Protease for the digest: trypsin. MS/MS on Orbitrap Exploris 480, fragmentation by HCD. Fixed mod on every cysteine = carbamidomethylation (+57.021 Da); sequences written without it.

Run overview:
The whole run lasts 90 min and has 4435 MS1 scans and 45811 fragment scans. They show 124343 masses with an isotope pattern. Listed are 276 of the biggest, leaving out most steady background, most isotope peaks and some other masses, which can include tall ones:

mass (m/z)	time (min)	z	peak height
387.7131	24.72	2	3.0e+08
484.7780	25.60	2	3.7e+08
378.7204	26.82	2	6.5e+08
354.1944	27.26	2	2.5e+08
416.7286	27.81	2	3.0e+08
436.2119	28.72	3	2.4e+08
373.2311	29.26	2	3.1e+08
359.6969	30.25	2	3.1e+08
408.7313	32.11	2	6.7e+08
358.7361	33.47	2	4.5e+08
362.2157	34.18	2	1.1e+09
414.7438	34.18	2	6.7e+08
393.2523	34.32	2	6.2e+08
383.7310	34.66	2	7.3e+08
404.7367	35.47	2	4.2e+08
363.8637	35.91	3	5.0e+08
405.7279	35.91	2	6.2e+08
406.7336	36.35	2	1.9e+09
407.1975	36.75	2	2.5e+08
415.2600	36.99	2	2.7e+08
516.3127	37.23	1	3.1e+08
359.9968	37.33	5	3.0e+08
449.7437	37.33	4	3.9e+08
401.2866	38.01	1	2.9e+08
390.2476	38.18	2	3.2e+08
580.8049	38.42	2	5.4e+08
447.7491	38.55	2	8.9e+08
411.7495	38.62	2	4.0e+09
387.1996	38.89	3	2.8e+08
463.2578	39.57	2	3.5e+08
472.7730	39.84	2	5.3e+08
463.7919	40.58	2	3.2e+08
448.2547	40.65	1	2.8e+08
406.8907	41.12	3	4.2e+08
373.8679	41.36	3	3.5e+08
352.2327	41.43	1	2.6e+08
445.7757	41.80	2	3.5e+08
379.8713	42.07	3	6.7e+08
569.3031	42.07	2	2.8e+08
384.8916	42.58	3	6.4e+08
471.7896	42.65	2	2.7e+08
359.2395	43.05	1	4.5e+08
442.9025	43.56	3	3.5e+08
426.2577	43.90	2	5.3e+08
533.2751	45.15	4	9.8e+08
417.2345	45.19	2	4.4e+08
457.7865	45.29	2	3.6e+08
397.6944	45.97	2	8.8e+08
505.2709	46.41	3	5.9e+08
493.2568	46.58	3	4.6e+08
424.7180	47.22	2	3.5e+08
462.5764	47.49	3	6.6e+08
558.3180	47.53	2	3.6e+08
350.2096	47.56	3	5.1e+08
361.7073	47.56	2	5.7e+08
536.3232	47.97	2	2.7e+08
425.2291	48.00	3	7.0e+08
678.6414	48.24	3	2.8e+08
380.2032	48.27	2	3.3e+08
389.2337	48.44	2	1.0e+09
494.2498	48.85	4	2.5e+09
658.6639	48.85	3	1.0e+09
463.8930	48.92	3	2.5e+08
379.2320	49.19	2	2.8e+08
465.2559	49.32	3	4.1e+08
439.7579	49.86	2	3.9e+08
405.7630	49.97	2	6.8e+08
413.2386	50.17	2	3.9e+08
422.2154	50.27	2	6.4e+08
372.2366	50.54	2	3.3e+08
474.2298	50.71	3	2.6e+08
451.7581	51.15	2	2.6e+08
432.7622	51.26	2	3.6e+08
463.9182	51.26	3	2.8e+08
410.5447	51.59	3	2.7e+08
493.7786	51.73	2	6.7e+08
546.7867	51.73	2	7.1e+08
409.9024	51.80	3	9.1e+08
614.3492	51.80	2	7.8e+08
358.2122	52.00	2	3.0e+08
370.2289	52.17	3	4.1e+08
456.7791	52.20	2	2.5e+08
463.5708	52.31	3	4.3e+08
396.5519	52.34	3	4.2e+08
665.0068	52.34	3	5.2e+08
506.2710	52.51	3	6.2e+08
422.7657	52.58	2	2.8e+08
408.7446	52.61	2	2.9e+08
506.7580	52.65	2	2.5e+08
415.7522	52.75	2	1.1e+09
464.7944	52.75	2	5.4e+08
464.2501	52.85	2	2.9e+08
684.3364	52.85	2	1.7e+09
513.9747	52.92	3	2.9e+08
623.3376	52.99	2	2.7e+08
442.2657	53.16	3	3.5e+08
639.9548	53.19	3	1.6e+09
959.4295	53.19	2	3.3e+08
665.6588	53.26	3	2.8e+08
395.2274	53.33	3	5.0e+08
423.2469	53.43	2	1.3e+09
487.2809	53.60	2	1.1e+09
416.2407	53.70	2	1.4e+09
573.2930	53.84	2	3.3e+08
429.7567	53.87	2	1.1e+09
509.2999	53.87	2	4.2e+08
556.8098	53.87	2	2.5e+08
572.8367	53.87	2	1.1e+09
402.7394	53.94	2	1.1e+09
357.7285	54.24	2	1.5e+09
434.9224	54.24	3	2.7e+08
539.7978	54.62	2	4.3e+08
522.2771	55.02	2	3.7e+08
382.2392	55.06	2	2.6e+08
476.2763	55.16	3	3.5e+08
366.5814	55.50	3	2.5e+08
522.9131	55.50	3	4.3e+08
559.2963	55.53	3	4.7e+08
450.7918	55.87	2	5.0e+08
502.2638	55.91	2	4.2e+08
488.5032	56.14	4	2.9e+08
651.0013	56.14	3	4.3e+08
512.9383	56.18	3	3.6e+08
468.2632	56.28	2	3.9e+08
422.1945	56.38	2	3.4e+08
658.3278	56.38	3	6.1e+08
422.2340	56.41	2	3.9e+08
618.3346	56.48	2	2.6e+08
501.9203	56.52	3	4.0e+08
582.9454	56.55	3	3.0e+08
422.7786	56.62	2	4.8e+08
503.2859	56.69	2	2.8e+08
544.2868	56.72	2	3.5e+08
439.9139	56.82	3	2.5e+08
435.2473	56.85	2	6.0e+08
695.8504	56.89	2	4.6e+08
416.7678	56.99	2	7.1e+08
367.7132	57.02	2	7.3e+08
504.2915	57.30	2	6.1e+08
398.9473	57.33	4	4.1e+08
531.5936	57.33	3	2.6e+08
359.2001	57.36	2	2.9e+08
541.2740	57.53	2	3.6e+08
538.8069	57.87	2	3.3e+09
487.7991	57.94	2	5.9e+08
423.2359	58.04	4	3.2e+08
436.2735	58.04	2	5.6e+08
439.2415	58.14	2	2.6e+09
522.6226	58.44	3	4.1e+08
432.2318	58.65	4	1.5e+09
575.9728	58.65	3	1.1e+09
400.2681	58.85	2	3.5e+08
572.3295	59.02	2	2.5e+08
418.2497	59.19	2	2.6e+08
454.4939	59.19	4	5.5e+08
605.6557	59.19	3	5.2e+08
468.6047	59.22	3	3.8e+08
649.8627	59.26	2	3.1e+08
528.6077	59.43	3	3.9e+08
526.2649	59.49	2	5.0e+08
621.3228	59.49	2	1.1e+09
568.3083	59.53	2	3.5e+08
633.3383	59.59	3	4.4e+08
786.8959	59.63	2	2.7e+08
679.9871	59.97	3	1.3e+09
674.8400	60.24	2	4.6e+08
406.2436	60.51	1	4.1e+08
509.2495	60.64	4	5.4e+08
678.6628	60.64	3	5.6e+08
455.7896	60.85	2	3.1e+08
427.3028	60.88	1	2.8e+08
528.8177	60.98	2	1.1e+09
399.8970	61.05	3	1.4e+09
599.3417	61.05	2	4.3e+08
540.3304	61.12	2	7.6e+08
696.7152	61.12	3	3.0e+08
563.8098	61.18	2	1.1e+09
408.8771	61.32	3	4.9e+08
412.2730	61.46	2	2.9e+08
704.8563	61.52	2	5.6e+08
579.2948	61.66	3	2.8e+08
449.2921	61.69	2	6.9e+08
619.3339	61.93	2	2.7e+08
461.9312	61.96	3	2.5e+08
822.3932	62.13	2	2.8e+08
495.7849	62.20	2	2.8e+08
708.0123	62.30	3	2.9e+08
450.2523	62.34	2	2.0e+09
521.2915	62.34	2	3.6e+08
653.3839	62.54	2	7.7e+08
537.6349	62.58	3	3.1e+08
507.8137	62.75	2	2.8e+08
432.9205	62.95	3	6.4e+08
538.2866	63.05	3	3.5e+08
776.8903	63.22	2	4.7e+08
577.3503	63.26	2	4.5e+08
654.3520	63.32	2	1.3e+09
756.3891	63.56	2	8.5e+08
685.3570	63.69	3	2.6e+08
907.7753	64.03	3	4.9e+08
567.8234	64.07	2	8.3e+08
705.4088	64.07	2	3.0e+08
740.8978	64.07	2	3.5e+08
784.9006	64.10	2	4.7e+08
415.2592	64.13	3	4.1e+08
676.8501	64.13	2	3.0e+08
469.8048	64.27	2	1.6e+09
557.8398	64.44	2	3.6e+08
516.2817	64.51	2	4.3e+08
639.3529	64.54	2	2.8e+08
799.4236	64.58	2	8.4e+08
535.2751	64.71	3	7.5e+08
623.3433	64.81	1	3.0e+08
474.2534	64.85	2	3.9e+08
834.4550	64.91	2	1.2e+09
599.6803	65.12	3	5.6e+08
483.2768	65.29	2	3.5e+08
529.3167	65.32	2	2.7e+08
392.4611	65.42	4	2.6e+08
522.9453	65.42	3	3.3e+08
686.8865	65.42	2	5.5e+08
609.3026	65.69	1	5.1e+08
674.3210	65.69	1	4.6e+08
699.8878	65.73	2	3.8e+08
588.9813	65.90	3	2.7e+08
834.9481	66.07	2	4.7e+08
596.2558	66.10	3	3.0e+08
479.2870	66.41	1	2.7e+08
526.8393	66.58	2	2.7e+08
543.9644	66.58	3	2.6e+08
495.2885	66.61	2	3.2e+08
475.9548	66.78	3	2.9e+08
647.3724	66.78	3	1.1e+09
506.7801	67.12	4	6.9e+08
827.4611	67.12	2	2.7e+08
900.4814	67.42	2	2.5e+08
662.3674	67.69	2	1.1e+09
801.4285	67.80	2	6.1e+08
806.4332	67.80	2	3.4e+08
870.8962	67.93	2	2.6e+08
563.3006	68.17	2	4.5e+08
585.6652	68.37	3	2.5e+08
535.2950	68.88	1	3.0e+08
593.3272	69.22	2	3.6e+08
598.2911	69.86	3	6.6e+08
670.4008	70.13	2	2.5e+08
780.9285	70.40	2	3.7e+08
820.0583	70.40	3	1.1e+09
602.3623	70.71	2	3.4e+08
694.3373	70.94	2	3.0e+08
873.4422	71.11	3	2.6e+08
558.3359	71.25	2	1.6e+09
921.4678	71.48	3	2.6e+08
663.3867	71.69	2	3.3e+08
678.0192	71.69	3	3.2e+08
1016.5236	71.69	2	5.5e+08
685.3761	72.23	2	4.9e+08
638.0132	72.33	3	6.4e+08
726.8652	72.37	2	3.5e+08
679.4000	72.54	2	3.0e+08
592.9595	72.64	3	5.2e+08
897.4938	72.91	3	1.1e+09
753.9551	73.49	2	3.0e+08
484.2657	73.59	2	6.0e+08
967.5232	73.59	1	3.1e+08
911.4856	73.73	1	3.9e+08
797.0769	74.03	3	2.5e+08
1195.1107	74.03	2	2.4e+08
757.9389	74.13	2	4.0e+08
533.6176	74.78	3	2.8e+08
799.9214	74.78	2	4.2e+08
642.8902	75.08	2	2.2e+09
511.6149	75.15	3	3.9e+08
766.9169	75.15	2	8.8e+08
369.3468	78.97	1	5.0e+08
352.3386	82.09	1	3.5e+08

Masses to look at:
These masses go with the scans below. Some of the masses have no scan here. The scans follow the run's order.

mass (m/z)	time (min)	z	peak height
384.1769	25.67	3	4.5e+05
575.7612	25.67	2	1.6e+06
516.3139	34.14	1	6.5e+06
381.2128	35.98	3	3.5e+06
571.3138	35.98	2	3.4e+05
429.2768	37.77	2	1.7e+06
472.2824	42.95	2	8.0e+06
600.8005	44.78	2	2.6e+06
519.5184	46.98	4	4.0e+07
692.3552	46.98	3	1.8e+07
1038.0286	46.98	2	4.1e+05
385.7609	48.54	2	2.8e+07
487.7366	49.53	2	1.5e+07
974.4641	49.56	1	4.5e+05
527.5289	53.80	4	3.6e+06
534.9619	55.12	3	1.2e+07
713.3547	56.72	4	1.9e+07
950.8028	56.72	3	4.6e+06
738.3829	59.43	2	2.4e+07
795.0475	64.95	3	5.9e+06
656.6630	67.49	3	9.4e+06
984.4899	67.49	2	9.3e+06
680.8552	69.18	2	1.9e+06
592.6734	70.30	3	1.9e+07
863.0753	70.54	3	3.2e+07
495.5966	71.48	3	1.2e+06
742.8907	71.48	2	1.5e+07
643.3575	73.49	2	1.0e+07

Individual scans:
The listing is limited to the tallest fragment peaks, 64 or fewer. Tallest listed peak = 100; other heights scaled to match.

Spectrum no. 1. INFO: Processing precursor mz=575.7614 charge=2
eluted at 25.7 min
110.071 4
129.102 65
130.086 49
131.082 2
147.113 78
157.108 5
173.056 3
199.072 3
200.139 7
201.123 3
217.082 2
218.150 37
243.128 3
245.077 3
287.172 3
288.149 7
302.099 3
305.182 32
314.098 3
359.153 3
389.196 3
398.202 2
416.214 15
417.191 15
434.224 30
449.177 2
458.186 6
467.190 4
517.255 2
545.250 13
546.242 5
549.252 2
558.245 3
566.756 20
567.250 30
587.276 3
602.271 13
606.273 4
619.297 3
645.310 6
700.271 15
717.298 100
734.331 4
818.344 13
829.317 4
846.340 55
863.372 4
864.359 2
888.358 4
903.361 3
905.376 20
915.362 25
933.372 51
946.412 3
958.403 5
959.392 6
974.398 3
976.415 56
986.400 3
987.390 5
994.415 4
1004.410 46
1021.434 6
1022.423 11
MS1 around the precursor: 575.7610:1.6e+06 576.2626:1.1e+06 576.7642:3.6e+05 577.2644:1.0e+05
Candidate: RMEQGDESAK
Probability: 0.99
Could also be: n/a
Peak assignments:
147.113  y1
218.150  y2
305.182  y3
434.224  y4
549.252  y5
606.273  y6
734.331  y7
863.372  y8
994.415  y9
288.149  b2
417.191  b3
545.250  b4
602.271  b5
717.298  b6
359.153  b6++
846.340  b7
933.372  b8
467.190  b8++
1004.410  b9
129.102  y1-H2O
130.086  y1-NH3
200.139  y2-H2O
201.123  y2-NH3
287.172  y3-H2O
416.214  y4-H2O
700.271  b6-NH3
829.317  b7-NH3
915.362  b8-H2O
458.186  b8-H2O++
986.400  b9-H2O
987.390  b9-NH3
389.196  a3
517.255  a4
818.344  a7
905.376  a8
976.415  a9
566.756  precursor-H2O++
567.250  precursor-NH3++
173.056  internal GD
199.072  internal ES-H2O
217.082  internal ES
245.077  internal DE
302.099  internal GDE

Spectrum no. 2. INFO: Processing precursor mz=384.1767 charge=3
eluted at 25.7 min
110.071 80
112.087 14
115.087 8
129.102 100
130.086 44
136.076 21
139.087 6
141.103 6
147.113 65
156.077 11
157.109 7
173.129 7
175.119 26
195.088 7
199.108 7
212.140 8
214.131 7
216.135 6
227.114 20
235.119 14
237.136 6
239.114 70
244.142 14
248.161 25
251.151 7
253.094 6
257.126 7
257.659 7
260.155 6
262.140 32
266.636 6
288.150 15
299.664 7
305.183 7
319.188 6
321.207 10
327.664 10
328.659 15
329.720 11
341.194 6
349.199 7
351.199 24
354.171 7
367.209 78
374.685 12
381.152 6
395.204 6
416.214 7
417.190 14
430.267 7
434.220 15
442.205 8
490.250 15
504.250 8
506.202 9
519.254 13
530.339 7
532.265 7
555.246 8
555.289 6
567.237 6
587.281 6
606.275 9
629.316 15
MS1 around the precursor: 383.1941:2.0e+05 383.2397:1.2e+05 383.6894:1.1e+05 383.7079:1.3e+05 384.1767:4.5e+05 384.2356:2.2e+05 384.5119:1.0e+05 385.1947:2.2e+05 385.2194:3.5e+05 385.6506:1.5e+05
The same neutral mass as scan 1, in a different charge state and at about the same time. The peaks in common include that scan's b2, b3, y1, y3, y4 and y6.
Candidate: RMEQGDESAK
Probability: 0.99
Could also be: n/a
Peak assignments:
147.113  y1
305.183  y3
434.220  y4
606.275  y6
288.150  b2
417.190  b3
129.102  y1-H2O
130.086  y1-NH3
416.214  y4-H2O
260.155  a2
112.087  immonium R-NH3

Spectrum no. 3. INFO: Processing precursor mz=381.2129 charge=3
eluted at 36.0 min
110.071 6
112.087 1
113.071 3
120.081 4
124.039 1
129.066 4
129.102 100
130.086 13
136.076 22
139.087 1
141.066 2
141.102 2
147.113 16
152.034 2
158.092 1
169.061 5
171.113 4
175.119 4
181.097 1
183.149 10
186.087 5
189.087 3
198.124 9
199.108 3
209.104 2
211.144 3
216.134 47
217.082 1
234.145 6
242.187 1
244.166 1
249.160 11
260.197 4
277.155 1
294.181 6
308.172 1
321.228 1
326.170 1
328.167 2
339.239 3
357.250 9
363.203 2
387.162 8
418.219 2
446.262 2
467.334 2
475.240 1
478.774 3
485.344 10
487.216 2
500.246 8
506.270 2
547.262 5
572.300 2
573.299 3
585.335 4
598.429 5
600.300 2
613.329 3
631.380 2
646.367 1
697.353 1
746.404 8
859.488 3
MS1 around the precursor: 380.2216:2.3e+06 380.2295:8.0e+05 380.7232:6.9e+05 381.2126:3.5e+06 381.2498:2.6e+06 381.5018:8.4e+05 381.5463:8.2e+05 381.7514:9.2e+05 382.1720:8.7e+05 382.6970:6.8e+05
Candidate: GQPIDGKGEIK
Probability: 0.99
Could also be: n/a
Peak assignments:
147.113  y1
260.197  y2
446.262  y4
631.380  y6
746.404  y7
859.488  y8
478.774  y9++
186.087  b2
129.102  y1-H2O
130.086  y1-NH3
242.187  y2-H2O
169.061  b2-NH3
158.092  a2

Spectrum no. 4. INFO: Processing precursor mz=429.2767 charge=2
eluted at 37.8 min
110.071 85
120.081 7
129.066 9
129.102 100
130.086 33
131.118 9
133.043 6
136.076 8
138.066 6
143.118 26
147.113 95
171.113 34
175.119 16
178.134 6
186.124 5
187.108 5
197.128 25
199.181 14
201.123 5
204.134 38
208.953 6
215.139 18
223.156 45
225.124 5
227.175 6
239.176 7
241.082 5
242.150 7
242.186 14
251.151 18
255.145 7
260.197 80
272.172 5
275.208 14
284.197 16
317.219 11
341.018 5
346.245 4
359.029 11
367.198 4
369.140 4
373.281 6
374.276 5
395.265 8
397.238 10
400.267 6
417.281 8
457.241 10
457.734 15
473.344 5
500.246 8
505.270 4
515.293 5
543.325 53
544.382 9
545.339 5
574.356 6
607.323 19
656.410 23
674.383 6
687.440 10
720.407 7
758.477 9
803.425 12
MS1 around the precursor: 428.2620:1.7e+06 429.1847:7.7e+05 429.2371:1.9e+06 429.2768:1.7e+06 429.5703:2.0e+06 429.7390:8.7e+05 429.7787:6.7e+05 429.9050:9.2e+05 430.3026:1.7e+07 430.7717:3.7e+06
Candidate: VALEAVKK
Probability: 0.99
Could also be: n/a
Peak assignments:
147.113  y1
275.208  y2
374.276  y3
574.356  y5
687.440  y6
758.477  y7
171.113  b2
284.197  b3
129.102  y1-H2O
130.086  y1-NH3
143.118  a2

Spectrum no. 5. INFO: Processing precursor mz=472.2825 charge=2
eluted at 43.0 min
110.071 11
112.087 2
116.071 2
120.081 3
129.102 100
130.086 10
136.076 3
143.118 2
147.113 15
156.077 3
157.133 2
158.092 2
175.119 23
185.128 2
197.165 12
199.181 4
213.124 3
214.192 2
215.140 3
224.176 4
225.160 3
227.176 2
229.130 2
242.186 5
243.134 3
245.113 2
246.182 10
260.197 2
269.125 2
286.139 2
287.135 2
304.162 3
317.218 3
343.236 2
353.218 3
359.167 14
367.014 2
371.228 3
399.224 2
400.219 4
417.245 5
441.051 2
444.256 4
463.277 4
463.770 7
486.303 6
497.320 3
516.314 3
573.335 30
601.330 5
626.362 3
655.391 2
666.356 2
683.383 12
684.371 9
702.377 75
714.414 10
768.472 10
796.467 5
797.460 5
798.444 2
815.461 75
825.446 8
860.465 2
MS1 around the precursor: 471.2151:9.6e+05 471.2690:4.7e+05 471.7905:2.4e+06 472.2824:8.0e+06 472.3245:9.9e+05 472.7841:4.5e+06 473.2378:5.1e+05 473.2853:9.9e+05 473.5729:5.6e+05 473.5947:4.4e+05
Candidate: KLEGVLER
Probability: 0.99
Could also be: n/a
Peak assignments:
175.119  y1
304.162  y2
417.245  y3
516.314  y4
573.335  y5
702.377  y6
815.461  y7
242.186  b2
371.228  b3
158.092  y1-NH3
287.135  y2-NH3
400.219  y3-NH3
684.371  y6-H2O
224.176  b2-H2O
225.160  b2-NH3
353.218  b3-H2O
214.192  a2
343.236  a3
463.277  precursor-H2O++
463.770  precursor-NH3++
215.140  internal LE-CO
243.134  internal LE
286.139  internal EGV
399.224  internal LEGV
112.087  immonium R-NH3

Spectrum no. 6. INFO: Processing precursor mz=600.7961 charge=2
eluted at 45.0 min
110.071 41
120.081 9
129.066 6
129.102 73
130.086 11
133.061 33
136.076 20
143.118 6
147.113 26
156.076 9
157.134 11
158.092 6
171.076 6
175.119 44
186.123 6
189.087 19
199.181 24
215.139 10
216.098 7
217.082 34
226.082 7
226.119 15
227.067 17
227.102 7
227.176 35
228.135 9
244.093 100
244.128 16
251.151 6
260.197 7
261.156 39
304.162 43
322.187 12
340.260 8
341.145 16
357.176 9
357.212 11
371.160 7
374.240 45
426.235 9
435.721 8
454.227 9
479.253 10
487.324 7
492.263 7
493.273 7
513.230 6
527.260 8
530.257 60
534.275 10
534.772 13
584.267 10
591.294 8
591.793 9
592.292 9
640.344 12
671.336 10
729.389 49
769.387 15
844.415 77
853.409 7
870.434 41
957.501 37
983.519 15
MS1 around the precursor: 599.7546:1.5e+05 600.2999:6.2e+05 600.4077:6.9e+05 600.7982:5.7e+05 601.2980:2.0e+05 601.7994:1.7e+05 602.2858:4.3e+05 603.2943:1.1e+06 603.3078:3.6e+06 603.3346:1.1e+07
Candidate: DQIDKAPEER
Probability: 0.99
Could also be: n/a
Peak assignments:
175.119  y1
304.162  y2
530.257  y4
729.389  y6
844.415  y7
957.501  y8
479.253  y8++
244.093  b2
357.176  b3
671.336  b6
158.092  y1-NH3
513.230  y4-NH3
584.267  y5-NH3
534.275  y9-H2O++
534.772  y9-NH3++
226.082  b2-H2O
227.067  b2-NH3
216.098  a2
591.793  precursor-H2O++
227.102  internal PE
244.128  internal DK
357.212  internal IDK
426.235  internal KAPE
592.292  precursor-H2O++ isotope

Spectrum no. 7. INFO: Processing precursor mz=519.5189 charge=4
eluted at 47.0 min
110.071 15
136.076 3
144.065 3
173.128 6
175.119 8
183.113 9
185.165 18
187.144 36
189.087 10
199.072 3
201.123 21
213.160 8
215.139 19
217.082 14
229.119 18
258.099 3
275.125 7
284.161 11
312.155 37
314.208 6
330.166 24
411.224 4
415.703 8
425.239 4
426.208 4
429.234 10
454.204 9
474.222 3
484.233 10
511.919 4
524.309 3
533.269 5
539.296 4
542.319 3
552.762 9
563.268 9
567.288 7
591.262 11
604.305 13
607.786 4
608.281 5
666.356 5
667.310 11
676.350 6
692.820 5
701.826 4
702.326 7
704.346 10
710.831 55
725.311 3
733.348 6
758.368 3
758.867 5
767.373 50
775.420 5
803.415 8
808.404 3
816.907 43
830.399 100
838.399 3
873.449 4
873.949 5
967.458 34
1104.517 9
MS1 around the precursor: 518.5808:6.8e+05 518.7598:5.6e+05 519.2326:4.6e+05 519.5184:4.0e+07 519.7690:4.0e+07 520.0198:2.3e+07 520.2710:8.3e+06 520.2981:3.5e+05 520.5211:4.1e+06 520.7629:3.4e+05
Candidate: IDTIVISTQHHPEATQER
Probability: 0.99
Could also be: n/a
Peak assignments:
175.119  y1
533.269  y4
604.305  y5
733.348  y6
830.399  y7
415.703  y7++
967.458  y8
484.233  y8++
1104.517  y9
552.762  y9++
667.310  y11++
710.831  y12++
474.222  y12+++
767.373  y13++
511.919  y13+++
816.907  y14++
873.449  y15++
229.119  b2
330.166  b3
542.319  b5
607.786  y10-H2O++
608.281  y10-NH3++
701.826  y12-H2O++
758.368  y13-H2O++
758.867  y13-NH3++
312.155  b3-H2O
425.239  b4-H2O
524.309  b5-H2O
201.123  a2
185.165  internal IV-CO
187.144  internal TI-CO
189.087  internal ST
199.072  internal DT-H2O
213.160  internal IV
215.139  internal TI
217.082  internal DT
275.125  internal HH
314.208  internal TIV
429.234  internal DTIV
454.204  internal STQH
110.071  immonium H
702.326  y12-H2O++ isotope
873.949  y15++ isotope

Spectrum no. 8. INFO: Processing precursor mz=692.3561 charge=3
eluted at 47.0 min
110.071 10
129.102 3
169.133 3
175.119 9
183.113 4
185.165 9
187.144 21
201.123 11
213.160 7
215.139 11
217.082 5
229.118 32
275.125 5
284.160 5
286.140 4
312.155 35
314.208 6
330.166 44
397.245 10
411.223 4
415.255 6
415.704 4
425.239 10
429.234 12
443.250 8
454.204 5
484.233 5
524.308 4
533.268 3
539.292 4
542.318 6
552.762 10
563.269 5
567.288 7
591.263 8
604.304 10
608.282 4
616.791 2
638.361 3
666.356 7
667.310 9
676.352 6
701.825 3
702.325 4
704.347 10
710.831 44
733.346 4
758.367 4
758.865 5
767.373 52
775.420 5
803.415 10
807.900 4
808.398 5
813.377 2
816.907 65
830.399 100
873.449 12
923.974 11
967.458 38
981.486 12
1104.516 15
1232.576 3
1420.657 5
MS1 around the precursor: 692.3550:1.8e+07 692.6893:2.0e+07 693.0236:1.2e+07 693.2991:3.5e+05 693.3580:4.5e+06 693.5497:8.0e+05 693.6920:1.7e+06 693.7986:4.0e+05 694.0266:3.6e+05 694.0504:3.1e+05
The same neutral mass as scan 7, in a different charge state and at about the same time. Shared peaks include scan 7's y8++, y9, y9++, y11++, y12++, y13++, y14++ and y15++.
Candidate: IDTIVISTQHHPEATQER
Probability: 0.99
Could also be: n/a
Peak assignments:
175.119  y1
533.268  y4
604.304  y5
733.346  y6
830.399  y7
415.704  y7++
967.458  y8
484.233  y8++
1104.516  y9
552.762  y9++
1232.576  y10
616.791  y10++
667.310  y11++
1420.657  y12
710.831  y12++
767.373  y13++
816.907  y14++
873.449  y15++
923.974  y16++
981.486  y17++
229.118  b2
330.166  b3
443.250  b4
542.318  b5
813.377  y7-NH3
608.282  y10-NH3++
701.825  y12-H2O++
758.367  y13-H2O++
758.865  y13-NH3++
807.900  y14-H2O++
808.398  y14-NH3++
312.155  b3-H2O
425.239  b4-H2O
524.308  b5-H2O
201.123  a2
415.255  a4
185.165  internal IV-CO
187.144  internal TI-CO
213.160  internal IV
215.139  internal TI
217.082  internal DT
275.125  internal HH
314.208  internal TIV
429.234  internal DTIV
454.204  internal STQH
110.071  immonium H
702.325  y12-H2O++ isotope

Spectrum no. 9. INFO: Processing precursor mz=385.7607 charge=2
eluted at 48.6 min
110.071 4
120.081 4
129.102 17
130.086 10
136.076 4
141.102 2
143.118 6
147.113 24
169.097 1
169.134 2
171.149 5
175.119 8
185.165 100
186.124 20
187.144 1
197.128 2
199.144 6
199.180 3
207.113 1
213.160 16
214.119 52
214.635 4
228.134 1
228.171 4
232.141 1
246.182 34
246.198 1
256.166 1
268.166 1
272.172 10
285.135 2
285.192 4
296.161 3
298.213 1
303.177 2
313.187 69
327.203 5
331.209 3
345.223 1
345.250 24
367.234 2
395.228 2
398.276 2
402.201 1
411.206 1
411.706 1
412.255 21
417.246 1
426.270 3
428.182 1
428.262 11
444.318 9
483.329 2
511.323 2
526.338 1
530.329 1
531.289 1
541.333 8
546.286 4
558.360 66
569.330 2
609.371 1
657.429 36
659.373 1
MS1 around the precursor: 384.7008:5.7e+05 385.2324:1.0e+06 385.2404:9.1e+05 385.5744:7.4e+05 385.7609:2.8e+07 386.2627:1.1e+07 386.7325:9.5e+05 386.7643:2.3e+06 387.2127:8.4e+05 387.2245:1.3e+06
Candidate: LVNVVVK
Probability: 0.99
Could also be: n/a
Peak assignments:
147.113  y1
246.182  y2
345.250  y3
444.318  y4
558.360  y5
657.429  y6
213.160  b2
327.203  b3
426.270  b4
129.102  y1-H2O
130.086  y1-NH3
228.171  y2-H2O
541.333  y5-NH3
185.165  a2
398.276  a4
171.149  internal VV-CO
186.124  internal VN-CO
199.144  internal VV
214.119  internal VN
298.213  internal VVV
313.187  internal VNV
412.255  internal VNVV

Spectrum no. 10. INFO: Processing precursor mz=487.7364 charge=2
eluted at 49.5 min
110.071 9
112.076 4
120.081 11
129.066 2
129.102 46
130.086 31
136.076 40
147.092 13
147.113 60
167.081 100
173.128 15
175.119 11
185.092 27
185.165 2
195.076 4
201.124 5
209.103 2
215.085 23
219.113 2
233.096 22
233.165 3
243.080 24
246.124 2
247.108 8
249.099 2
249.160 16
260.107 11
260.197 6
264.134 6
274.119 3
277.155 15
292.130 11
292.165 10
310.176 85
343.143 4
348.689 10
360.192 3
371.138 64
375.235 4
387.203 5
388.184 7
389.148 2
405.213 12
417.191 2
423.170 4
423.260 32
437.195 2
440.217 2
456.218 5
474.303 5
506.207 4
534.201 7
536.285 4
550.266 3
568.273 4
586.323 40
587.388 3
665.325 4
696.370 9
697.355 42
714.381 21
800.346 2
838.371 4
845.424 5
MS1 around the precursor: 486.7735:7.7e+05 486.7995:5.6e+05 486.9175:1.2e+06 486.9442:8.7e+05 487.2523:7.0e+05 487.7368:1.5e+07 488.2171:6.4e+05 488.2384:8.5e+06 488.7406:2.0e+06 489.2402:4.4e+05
Candidate: EMQYLYK
Probability: 0.99
Could also be: n/a
Peak assignments:
147.113  y1
310.176  y2
423.260  y3
586.323  y4
714.381  y5
845.424  y6
389.148  b3
129.102  y1-H2O
130.086  y1-NH3
292.165  y2-H2O
697.355  y5-NH3
243.080  b2-H2O
371.138  b3-H2O
534.201  b4-H2O
233.096  a2
249.160  internal YL-CO
260.107  internal MQ
264.134  internal QY-CO
277.155  internal YL
292.130  internal QY
405.213  internal QYL
423.170  internal MQY
440.217  internal YLY
568.273  internal QYLY
136.076  immonium Y

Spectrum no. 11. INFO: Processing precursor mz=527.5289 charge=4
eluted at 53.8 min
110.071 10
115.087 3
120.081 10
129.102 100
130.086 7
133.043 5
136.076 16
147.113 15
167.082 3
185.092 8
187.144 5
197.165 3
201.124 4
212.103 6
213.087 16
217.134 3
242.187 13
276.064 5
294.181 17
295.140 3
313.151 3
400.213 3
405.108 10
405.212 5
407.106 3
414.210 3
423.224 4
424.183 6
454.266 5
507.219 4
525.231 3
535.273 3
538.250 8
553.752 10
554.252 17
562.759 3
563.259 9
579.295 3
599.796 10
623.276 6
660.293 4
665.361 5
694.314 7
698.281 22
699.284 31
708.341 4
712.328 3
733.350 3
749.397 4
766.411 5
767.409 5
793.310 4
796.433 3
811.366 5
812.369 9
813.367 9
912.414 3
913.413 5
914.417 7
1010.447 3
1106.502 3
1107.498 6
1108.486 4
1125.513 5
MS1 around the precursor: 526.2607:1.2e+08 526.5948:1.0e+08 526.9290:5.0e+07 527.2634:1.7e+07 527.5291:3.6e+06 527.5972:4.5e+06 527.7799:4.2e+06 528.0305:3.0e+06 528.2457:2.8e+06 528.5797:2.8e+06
Candidate: RIFGESHIEEIAAEHQLK
Probability: 0.85
Could also be: something else (confidence 0.15)
Peak assignments:
147.113  y1
796.433  y7
414.210  b7++
535.273  b9++
599.796  b10++
129.102  y1-H2O
130.086  y1-NH3
242.187  y2-H2O
110.071  immonium H
120.081  immonium F

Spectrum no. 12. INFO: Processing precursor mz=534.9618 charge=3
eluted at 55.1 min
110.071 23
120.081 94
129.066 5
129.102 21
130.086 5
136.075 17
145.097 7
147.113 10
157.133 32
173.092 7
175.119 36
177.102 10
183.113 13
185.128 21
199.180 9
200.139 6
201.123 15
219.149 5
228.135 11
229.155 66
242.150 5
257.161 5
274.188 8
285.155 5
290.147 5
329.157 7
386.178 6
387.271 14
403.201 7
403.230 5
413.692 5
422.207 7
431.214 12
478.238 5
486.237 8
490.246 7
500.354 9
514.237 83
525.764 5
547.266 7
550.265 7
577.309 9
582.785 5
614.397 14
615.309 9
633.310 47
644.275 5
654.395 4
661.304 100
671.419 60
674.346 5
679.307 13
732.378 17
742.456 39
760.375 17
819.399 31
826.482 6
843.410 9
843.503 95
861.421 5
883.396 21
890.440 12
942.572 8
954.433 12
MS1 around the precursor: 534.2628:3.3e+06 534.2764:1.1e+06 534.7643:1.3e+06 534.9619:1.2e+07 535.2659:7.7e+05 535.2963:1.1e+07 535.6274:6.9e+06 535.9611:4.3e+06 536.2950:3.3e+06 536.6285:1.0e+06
Candidate: RGDGQFVTAGNIIVR
Probability: 0.99
Could also be: n/a
Peak assignments:
175.119  y1
274.188  y2
387.271  y3
500.354  y4
614.397  y5
671.419  y6
742.456  y7
843.503  y8
942.572  y9
329.157  b3
386.178  b4
514.237  b5
661.304  b6
760.375  b7
861.421  b8
431.214  b8++
257.161  y2-NH3
654.395  y6-NH3
826.482  y8-NH3
644.275  b6-NH3
843.410  b8-H2O
422.207  b8-H2O++
486.237  b10-H2O++
633.310  a6
732.378  a7
129.066  internal AG
145.097  internal TA-CO
173.092  internal TA
183.113  internal VT-H2O
200.139  internal NI-CO
201.123  internal VT
228.135  internal NI
285.155  internal GNI
120.081  immonium F
Further peaks fit a co-eluting peptide: LAGFEM(+15.99)IDR, 2+, precursor 534.26. Ions: b2 185.128, b3 242.150, y2 290.147, y3 403.230, y4 550.265, y5 679.307, y7 883.396, y8 954.433

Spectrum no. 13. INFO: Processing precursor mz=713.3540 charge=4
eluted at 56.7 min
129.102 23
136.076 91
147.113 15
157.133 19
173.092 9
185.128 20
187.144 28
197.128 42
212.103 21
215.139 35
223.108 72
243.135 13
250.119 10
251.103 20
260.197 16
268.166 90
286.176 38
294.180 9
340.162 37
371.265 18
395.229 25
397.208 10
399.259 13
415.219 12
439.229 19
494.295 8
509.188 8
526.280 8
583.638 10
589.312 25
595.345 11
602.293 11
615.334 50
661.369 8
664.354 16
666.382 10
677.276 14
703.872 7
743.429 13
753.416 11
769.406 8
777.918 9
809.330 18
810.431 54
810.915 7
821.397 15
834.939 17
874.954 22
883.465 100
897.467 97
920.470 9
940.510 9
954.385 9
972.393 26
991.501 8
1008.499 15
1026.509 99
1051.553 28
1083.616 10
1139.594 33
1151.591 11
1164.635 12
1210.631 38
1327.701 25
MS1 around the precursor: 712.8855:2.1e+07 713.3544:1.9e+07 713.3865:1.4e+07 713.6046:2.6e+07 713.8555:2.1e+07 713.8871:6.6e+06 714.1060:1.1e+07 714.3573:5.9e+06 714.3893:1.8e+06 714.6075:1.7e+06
Candidate: SYEESVNYLPNQVYIGNHKPEELK
Probability: 0.99
Could also be: n/a
Peak assignments:
147.113  y1
260.197  y2
615.334  y5
743.429  y6
1051.553  y9
526.280  y9++
1164.635  y10
1327.701  y11
664.354  y11++
777.918  y13++
834.939  y14++
883.465  y15++
589.312  y15+++
251.103  b2
509.188  b4
809.330  b7
972.393  b8
821.397  b21+++
129.102  y1-H2O
769.406  y13-NH3++
874.954  y15-NH3++
677.276  b6-H2O
954.385  b8-H2O
223.108  a2
340.162  internal PNQ
439.229  internal PNQV
602.293  internal PNQVY
136.076  immonium Y
Further peaks fit a co-eluting peptide: LTALESGSATVTFK, 2+, precursor 712.88. Ions: b2 215.139, b3 286.176, y2 294.180, y3 395.229, b4 399.259, y4 494.295, y5 595.345, y6 666.382, y7 753.416, y8 810.431, y9 897.467, y10 1026.509, y11 1139.594, y12 1210.631

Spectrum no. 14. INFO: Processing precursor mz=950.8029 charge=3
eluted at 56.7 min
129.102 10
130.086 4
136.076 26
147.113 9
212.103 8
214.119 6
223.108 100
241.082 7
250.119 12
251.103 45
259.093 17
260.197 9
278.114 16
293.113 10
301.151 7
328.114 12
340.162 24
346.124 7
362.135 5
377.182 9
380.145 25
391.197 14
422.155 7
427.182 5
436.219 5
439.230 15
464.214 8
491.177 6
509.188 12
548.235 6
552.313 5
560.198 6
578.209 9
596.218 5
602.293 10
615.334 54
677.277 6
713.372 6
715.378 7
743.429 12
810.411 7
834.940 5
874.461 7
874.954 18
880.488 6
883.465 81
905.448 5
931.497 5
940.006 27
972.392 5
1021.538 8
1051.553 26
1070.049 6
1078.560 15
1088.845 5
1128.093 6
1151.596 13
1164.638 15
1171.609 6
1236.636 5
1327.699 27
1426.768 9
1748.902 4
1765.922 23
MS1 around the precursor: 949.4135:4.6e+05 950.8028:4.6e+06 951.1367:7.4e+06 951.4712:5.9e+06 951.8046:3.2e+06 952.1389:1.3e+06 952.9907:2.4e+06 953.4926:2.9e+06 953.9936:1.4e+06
Same neutral mass as scan 13, in a different charge state and at about the same time. Shared peaks include scan 13's y2, y5, y6, y9, y10, y11, y14++ and y15++.
Candidate: SYEESVNYLPNQVYIGNHKPEELK
Probability: 0.99
Could also be: n/a
Peak assignments:
147.113  y1
260.197  y2
615.334  y5
743.429  y6
880.488  y7
1051.553  y9
1164.638  y10
1327.699  y11
1426.768  y12
834.940  y14++
1765.922  y15
883.465  y15++
940.006  y16++
1021.538  y17++
1078.560  y18++
1128.093  y19++
1171.609  y20++
251.103  b2
380.145  b3
509.188  b4
596.218  b5
972.392  b8
129.102  y1-H2O
130.086  y1-NH3
1748.902  y15-NH3
874.461  y15-H2O++
874.954  y15-NH3++
931.497  y16-NH3++
1070.049  y18-NH3++
362.135  b3-H2O
491.177  b4-H2O
578.209  b5-H2O
677.277  b6-H2O
223.108  a2
212.103  internal PN
214.119  internal VN
241.082  internal EE-H2O
250.119  internal NY-CO
259.093  internal EE
278.114  internal NY
293.113  internal YE
301.151  internal SVN
328.114  internal EES-H2O
340.162  internal PNQ
346.124  internal EES
377.182  internal VNY
391.197  internal NYL
422.155  internal YEE
439.230  internal PNQV
464.214  internal SVNY
602.293  internal PNQVY
715.378  internal PNQVYI
136.076  immonium Y

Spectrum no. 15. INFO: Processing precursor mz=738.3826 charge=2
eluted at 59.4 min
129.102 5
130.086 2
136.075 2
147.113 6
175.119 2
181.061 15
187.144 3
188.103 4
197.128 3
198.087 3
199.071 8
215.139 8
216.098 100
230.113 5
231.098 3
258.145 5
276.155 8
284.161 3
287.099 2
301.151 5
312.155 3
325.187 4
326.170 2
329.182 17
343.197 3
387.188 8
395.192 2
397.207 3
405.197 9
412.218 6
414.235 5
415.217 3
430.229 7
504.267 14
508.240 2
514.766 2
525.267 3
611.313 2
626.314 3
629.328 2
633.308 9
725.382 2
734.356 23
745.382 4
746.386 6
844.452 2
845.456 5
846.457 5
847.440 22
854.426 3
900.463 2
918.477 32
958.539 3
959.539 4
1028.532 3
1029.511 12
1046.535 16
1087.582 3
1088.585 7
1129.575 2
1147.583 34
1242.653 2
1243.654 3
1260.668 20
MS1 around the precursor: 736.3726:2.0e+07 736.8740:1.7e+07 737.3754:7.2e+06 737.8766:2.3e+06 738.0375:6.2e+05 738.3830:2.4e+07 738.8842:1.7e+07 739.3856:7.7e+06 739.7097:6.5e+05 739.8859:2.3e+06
Candidate: SQLTQALTEVEEK
Probability: 0.99
Could also be: n/a
Peak assignments:
147.113  y1
276.155  y2
405.197  y3
504.267  y4
633.308  y5
734.356  y6
847.440  y7
918.477  y8
1046.535  y9
1147.583  y10
1260.668  y11
216.098  b2
329.182  b3
430.229  b4
629.328  b6
129.102  y1-H2O
130.086  y1-NH3
258.145  y2-H2O
387.188  y3-H2O
415.217  y7-H2O++
900.463  y8-H2O
1028.532  y9-H2O
1029.511  y9-NH3
514.766  y9-H2O++
1129.575  y10-H2O
1242.653  y11-H2O
198.087  b2-H2O
199.071  b2-NH3
312.155  b3-NH3
412.218  b4-H2O
611.313  b6-H2O
725.382  b7-NH3
188.103  a2
187.144  internal LT-CO
197.128  internal LT-H2O
215.139  internal LT
230.113  internal TQ
231.098  internal TE
301.151  internal TQA
325.187  internal QLT-H2O
343.197  internal QLT
414.235  internal LTQA
1243.654  y11-H2O isotope

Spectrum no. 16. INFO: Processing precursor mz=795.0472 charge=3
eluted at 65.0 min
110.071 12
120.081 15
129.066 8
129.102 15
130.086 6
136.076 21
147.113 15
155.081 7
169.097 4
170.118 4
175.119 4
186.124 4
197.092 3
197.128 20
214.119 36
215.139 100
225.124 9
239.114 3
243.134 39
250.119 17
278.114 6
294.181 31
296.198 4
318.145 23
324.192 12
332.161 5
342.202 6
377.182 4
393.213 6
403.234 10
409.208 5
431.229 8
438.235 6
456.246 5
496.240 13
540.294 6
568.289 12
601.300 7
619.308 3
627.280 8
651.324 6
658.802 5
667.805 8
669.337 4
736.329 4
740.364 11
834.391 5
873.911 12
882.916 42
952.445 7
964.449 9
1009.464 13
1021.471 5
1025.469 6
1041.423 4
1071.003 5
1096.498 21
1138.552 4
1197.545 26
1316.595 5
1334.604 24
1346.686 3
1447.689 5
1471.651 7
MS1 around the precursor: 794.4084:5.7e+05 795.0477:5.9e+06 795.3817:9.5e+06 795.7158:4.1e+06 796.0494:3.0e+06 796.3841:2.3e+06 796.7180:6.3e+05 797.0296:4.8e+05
Candidate: EIVNYPGYIHTSGPDLMSDFK
Probability: 0.99
Could also be: n/a
Peak assignments:
147.113  y1
294.181  y2
409.208  y3
496.240  y4
627.280  y5
740.364  y6
952.445  y8
1009.464  y9
1096.498  y10
1197.545  y11
1334.604  y12
667.805  y12++
1447.689  y13
834.391  y15++
882.916  y16++
964.449  y17++
1021.471  y18++
1071.003  y19++
243.134  b2
342.202  b3
456.246  b4
619.308  b5
129.102  y1-H2O
130.086  y1-NH3
1316.595  y12-H2O
658.802  y12-H2O++
873.911  y16-H2O++
225.124  b2-H2O
324.192  b3-H2O
438.235  b4-H2O
601.300  b5-H2O
215.139  a2
155.081  internal PG
186.124  internal VN-CO
214.119  internal VN
239.114  internal HT
250.119  internal NY-CO
278.114  internal NY
318.145  internal YPG
332.161  internal LMS
377.182  internal VNY
431.229  internal PGYI
568.289  internal PGYIH
669.337  internal PGYIHT
110.071  immonium H
120.081  immonium F
136.076  immonium Y

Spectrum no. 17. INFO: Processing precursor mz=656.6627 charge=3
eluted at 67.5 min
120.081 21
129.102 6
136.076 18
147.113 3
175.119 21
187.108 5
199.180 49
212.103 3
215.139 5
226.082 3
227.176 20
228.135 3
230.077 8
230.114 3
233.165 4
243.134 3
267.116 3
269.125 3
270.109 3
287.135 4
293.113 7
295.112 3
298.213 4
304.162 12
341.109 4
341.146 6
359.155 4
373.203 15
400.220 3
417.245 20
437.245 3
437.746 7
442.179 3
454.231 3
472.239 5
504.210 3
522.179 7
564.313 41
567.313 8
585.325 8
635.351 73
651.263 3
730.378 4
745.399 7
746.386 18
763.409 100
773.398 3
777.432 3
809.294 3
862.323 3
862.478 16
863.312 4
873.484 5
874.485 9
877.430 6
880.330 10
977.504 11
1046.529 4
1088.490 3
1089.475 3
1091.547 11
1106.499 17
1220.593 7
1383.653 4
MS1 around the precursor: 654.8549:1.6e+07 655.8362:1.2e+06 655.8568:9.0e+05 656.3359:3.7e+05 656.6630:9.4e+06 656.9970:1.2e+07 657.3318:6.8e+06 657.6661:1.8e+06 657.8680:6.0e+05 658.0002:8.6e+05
Candidate: LIAGTEYENDVQAFIER
Probability: 0.99
Could also be: n/a
Peak assignments:
175.119  y1
304.162  y2
417.245  y3
564.313  y4
635.351  y5
763.409  y6
862.478  y7
977.504  y8
1091.547  y9
1220.593  y10
1383.653  y11
227.176  b2
298.213  b3
585.325  b6
877.430  b8
1106.499  b10
287.135  y2-NH3
400.220  y3-NH3
745.399  y6-H2O
746.386  y6-NH3
373.203  y6-H2O++
567.313  b6-H2O
730.378  b7-H2O
1088.490  b10-H2O
1089.475  b10-NH3
199.180  a2
212.103  internal AGT-H2O
215.139  internal IE-CO
228.135  internal VQ
230.077  internal ND
230.114  internal AGT
243.134  internal IE
293.113  internal EY
359.155  internal AGTE
522.179  internal YEND
120.081  immonium F
136.076  immonium Y

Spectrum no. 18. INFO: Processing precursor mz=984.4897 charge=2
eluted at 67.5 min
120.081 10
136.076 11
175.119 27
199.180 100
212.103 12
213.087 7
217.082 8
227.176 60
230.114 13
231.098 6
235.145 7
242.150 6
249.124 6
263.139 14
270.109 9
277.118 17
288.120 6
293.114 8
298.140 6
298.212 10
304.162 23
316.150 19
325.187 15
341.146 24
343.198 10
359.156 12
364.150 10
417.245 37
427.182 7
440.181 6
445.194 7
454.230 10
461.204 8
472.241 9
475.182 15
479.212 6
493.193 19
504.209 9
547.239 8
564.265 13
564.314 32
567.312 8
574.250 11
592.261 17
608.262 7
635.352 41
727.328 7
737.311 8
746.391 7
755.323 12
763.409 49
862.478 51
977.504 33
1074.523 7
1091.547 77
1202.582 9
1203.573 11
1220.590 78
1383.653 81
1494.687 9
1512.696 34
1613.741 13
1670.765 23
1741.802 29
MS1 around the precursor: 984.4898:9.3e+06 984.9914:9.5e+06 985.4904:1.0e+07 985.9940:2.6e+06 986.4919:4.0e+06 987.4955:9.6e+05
Same neutral mass as scan 17, in a different charge state and at about the same time. Recurring here: scan 17's y4, y5, y6, y7, y8, y9, y10 and y11.
Candidate: LIAGTEYENDVQAFIER
Probability: 0.99
Could also be: n/a
Peak assignments:
175.119  y1
304.162  y2
417.245  y3
564.314  y4
635.352  y5
763.409  y6
862.478  y7
977.504  y8
1091.547  y9
1220.590  y10
1383.653  y11
1512.696  y12
1613.741  y13
1670.765  y14
1741.802  y15
227.176  b2
298.212  b3
1074.523  y9-NH3
1202.582  y10-H2O
1203.573  y10-NH3
1494.687  y12-H2O
567.312  b6-H2O
199.180  a2
212.103  internal AGT-H2O
213.087  internal TE-H2O
230.114  internal AGT
231.098  internal TE
242.150  internal IAG
270.109  internal GTE-H2O
288.120  internal GTE
293.114  internal EY
343.198  internal IAGT
359.156  internal AGTE
120.081  immonium F
136.076  immonium Y

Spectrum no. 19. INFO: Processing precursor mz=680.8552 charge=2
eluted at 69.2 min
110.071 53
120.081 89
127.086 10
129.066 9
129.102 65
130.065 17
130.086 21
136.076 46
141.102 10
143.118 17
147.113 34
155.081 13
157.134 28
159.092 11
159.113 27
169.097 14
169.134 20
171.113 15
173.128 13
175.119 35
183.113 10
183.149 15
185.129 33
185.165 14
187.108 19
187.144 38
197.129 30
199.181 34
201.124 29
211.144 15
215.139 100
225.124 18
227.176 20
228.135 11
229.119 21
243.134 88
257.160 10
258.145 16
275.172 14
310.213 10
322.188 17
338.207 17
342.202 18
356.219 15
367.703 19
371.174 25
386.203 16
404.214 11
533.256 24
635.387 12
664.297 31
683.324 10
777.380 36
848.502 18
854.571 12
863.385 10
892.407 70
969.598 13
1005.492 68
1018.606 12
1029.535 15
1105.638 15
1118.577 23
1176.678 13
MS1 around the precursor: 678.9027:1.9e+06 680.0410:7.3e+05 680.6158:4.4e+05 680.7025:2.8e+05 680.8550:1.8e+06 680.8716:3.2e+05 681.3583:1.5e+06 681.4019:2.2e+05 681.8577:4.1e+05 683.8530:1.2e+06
Candidate: ELILDLMEEQK
Probability: 0.99
Could also be: n/a
Peak assignments:
147.113  y1
275.172  y2
404.214  y3
533.256  y4
664.297  y5
777.380  y6
892.407  y7
1005.492  y8
1118.577  y9
243.134  b2
356.219  b3
129.102  y1-H2O
130.086  y1-NH3
257.160  y2-H2O
258.145  y2-NH3
386.203  y3-H2O
225.124  b2-H2O
338.207  b3-H2O
215.139  a2
342.202  internal ILD

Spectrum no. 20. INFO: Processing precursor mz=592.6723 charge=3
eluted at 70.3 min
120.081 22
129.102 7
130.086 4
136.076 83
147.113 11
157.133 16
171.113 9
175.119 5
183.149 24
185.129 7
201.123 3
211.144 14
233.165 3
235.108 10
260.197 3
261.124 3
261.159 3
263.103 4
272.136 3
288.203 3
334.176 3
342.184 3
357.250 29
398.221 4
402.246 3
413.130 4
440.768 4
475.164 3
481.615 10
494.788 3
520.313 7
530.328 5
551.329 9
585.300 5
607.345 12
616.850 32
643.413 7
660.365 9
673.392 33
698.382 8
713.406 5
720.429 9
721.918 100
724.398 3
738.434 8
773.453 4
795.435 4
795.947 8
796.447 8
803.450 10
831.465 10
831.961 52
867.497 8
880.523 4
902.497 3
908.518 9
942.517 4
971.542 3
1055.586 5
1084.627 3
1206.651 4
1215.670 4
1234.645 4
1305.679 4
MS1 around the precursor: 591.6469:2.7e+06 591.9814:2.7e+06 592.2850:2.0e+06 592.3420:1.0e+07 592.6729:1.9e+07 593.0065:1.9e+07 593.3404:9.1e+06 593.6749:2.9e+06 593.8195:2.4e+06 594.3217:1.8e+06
Candidate: IGYPLMIRPSFVLGGR
Probability: 0.99
Could also be: n/a
Peak assignments:
175.119  y1
402.246  y4
494.788  y9++
551.329  y10++
616.850  y11++
673.392  y12++
721.918  y13++
481.615  y13+++
803.450  y14++
831.961  y15++
171.113  b2
334.176  b3
272.136  y3-NH3
971.542  y9-NH3
1084.627  y10-NH3
1215.670  y11-NH3
713.406  y13-NH3++
183.149  internal PL-CO
211.144  internal PL
235.108  internal SF
261.124  internal YP
342.184  internal PLM
120.081  immonium F
136.076  immonium Y
Further peaks fit a co-eluting peptide: LADERLPLFLSYPIK, 3+, precursor 592.34. Ions: y1 147.113, b2 185.129, y2 260.197, y3 357.250, y4 520.313, b5 585.300, y5 607.345, b6 698.382, y6 720.429, b7 795.435, y7 867.497, b8 908.518, b9 1055.586

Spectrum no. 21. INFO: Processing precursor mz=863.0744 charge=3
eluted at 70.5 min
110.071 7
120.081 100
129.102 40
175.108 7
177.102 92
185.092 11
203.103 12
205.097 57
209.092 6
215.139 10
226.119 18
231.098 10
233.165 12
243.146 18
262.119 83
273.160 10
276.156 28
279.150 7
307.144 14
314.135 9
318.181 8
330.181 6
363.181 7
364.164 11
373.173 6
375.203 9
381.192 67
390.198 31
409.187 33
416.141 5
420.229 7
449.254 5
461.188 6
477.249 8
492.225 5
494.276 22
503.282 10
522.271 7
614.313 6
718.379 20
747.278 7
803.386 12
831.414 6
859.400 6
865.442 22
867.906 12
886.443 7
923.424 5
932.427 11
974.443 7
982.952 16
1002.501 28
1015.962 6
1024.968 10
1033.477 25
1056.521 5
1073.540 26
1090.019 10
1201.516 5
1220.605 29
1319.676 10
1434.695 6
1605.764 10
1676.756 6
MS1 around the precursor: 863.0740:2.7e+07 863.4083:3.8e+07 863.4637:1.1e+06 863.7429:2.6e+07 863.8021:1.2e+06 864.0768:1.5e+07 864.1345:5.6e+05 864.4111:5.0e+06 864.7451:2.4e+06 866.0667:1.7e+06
Candidate: GFGFITTEEGNDVFAHFSQINKE
Probability: 0.99
Could also be: n/a
Peak assignments:
276.156  y2
390.198  y3
503.282  y4
718.379  y6
865.442  y7
1002.501  y8
1073.540  y9
1220.605  y10
1319.676  y11
1434.695  y12
1605.764  y14
803.386  y14++
867.906  y15++
932.427  y16++
982.952  y17++
1033.477  y18++
1090.019  y19++
205.097  b2
262.119  b3
409.187  b4
522.271  b5
373.173  y3-NH3
614.313  y5-NH3
859.400  y15-NH3++
923.424  y16-H2O++
974.443  y17-NH3++
1024.968  y18-NH3++
177.102  a2
381.192  a4
494.276  a5
175.108  internal TT-CO
185.092  internal TT-H2O
203.103  internal TT
215.139  internal IT
231.098  internal TE
243.146  internal NK
318.181  internal GFI
416.141  internal EGND
461.188  internal TTEE
110.071  immonium H
120.081  immonium F

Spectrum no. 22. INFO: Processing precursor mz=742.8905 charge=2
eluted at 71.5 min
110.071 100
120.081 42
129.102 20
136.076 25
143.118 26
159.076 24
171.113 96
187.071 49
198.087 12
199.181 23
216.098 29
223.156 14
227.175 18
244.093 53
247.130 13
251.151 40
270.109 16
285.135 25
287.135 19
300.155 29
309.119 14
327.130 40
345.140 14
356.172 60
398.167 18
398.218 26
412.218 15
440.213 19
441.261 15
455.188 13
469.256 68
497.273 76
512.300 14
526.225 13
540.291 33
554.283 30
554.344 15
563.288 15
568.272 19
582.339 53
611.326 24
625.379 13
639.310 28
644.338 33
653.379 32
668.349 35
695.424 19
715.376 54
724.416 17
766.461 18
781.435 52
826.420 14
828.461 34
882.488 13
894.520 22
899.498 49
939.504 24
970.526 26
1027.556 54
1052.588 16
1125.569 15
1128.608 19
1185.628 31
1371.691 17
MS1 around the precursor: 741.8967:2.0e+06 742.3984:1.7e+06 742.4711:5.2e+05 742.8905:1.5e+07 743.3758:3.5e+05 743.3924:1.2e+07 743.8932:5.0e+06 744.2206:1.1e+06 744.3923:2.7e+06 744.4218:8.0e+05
Candidate: LGEGTGAAIAFHLLD
Probability: 0.99
Could also be: n/a
Peak assignments:
247.130  y2
497.273  y4
644.338  y5
715.376  y6
828.461  y7
899.498  y8
1027.556  y10
1128.608  y11
1185.628  y12
1371.691  y14
171.113  b2
300.155  b3
1125.569  b12
563.288  b12++
440.213  b5-H2O
568.272  b7-H2O
639.310  b8-H2O
554.283  b12-H2O++
143.118  a2
159.076  internal GT
187.071  internal GE
198.087  internal GTG-H2O
199.181  internal LL-CO
216.098  internal GTG
223.156  internal HL-CO
227.175  internal LL
244.093  internal GEG
251.151  internal HL
285.135  internal FH
287.135  internal GTGA
345.140  internal GEGT
356.172  internal AFH
398.218  internal FHL
469.256  internal IAFH
110.071  immonium H
120.081  immonium F

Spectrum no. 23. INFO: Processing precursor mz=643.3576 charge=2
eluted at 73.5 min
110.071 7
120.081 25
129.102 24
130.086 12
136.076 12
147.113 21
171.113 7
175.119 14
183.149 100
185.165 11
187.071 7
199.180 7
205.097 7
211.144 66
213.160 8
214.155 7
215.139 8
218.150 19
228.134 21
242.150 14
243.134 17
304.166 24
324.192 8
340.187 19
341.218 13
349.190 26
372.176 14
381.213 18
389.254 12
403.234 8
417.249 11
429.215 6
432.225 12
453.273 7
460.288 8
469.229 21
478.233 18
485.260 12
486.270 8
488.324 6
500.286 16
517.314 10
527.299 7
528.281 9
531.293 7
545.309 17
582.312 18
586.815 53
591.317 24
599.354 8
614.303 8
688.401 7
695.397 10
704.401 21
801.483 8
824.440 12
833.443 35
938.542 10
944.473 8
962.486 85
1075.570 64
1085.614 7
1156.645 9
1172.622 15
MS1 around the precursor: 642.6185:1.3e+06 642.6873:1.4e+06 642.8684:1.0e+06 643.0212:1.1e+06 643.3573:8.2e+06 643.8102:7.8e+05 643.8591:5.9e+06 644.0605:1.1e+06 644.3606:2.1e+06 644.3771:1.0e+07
Candidate: LPLEEILEMAK
Probability: 0.99
Could also be: n/a
Peak assignments:
147.113  y1
218.150  y2
349.190  y3
478.233  y4
591.317  y5
704.401  y6
833.443  y7
962.486  y8
1075.570  y9
1172.622  y10
586.815  y10++
211.144  b2
453.273  b4
582.312  b5
695.397  b6
129.102  y1-H2O
130.086  y1-NH3
944.473  y8-H2O
183.149  a2
215.139  internal LE-CO
243.134  internal LE
340.187  internal PLE
372.176  internal LEE
469.229  internal PLEE
485.260  internal LEEI

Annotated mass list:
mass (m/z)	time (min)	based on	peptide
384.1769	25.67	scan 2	RMEQGDESAK
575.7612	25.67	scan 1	RMEQGDESAK
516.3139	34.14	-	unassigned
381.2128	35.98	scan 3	GQPIDGKGEIK
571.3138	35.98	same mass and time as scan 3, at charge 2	GQPIDGKGEIK
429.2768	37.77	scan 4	VALEAVKK
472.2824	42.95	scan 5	KLEGVLER
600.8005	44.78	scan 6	DQIDKAPEER
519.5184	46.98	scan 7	IDTIVISTQHHPEATQER
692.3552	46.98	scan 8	IDTIVISTQHHPEATQER
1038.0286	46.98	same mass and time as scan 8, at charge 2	IDTIVISTQHHPEATQER
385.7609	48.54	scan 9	LVNVVVK
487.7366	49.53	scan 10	EMQYLYK
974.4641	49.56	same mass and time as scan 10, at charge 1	EMQYLYK
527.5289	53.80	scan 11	RIFGESHIEEIAAEHQLK
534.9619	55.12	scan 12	RGDGQFVTAGNIIVR
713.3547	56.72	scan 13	SYEESVNYLPNQVYIGNHKPEELK
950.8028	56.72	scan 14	SYEESVNYLPNQVYIGNHKPEELK
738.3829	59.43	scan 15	SQLTQALTEVEEK
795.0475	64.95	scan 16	EIVNYPGYIHTSGPDLMSDFK
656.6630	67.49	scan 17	LIAGTEYENDVQAFIER
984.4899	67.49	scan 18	LIAGTEYENDVQAFIER
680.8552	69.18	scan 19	ELILDLMEEQK
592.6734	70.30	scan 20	IGYPLMIRPSFVLGGR
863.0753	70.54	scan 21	GFGFITTEEGNDVFAHFSQINKE
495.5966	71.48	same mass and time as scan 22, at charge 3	LGEGTGAAIAFHLLD
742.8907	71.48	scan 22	LGEGTGAAIAFHLLD
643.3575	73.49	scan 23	LPLEEILEMAK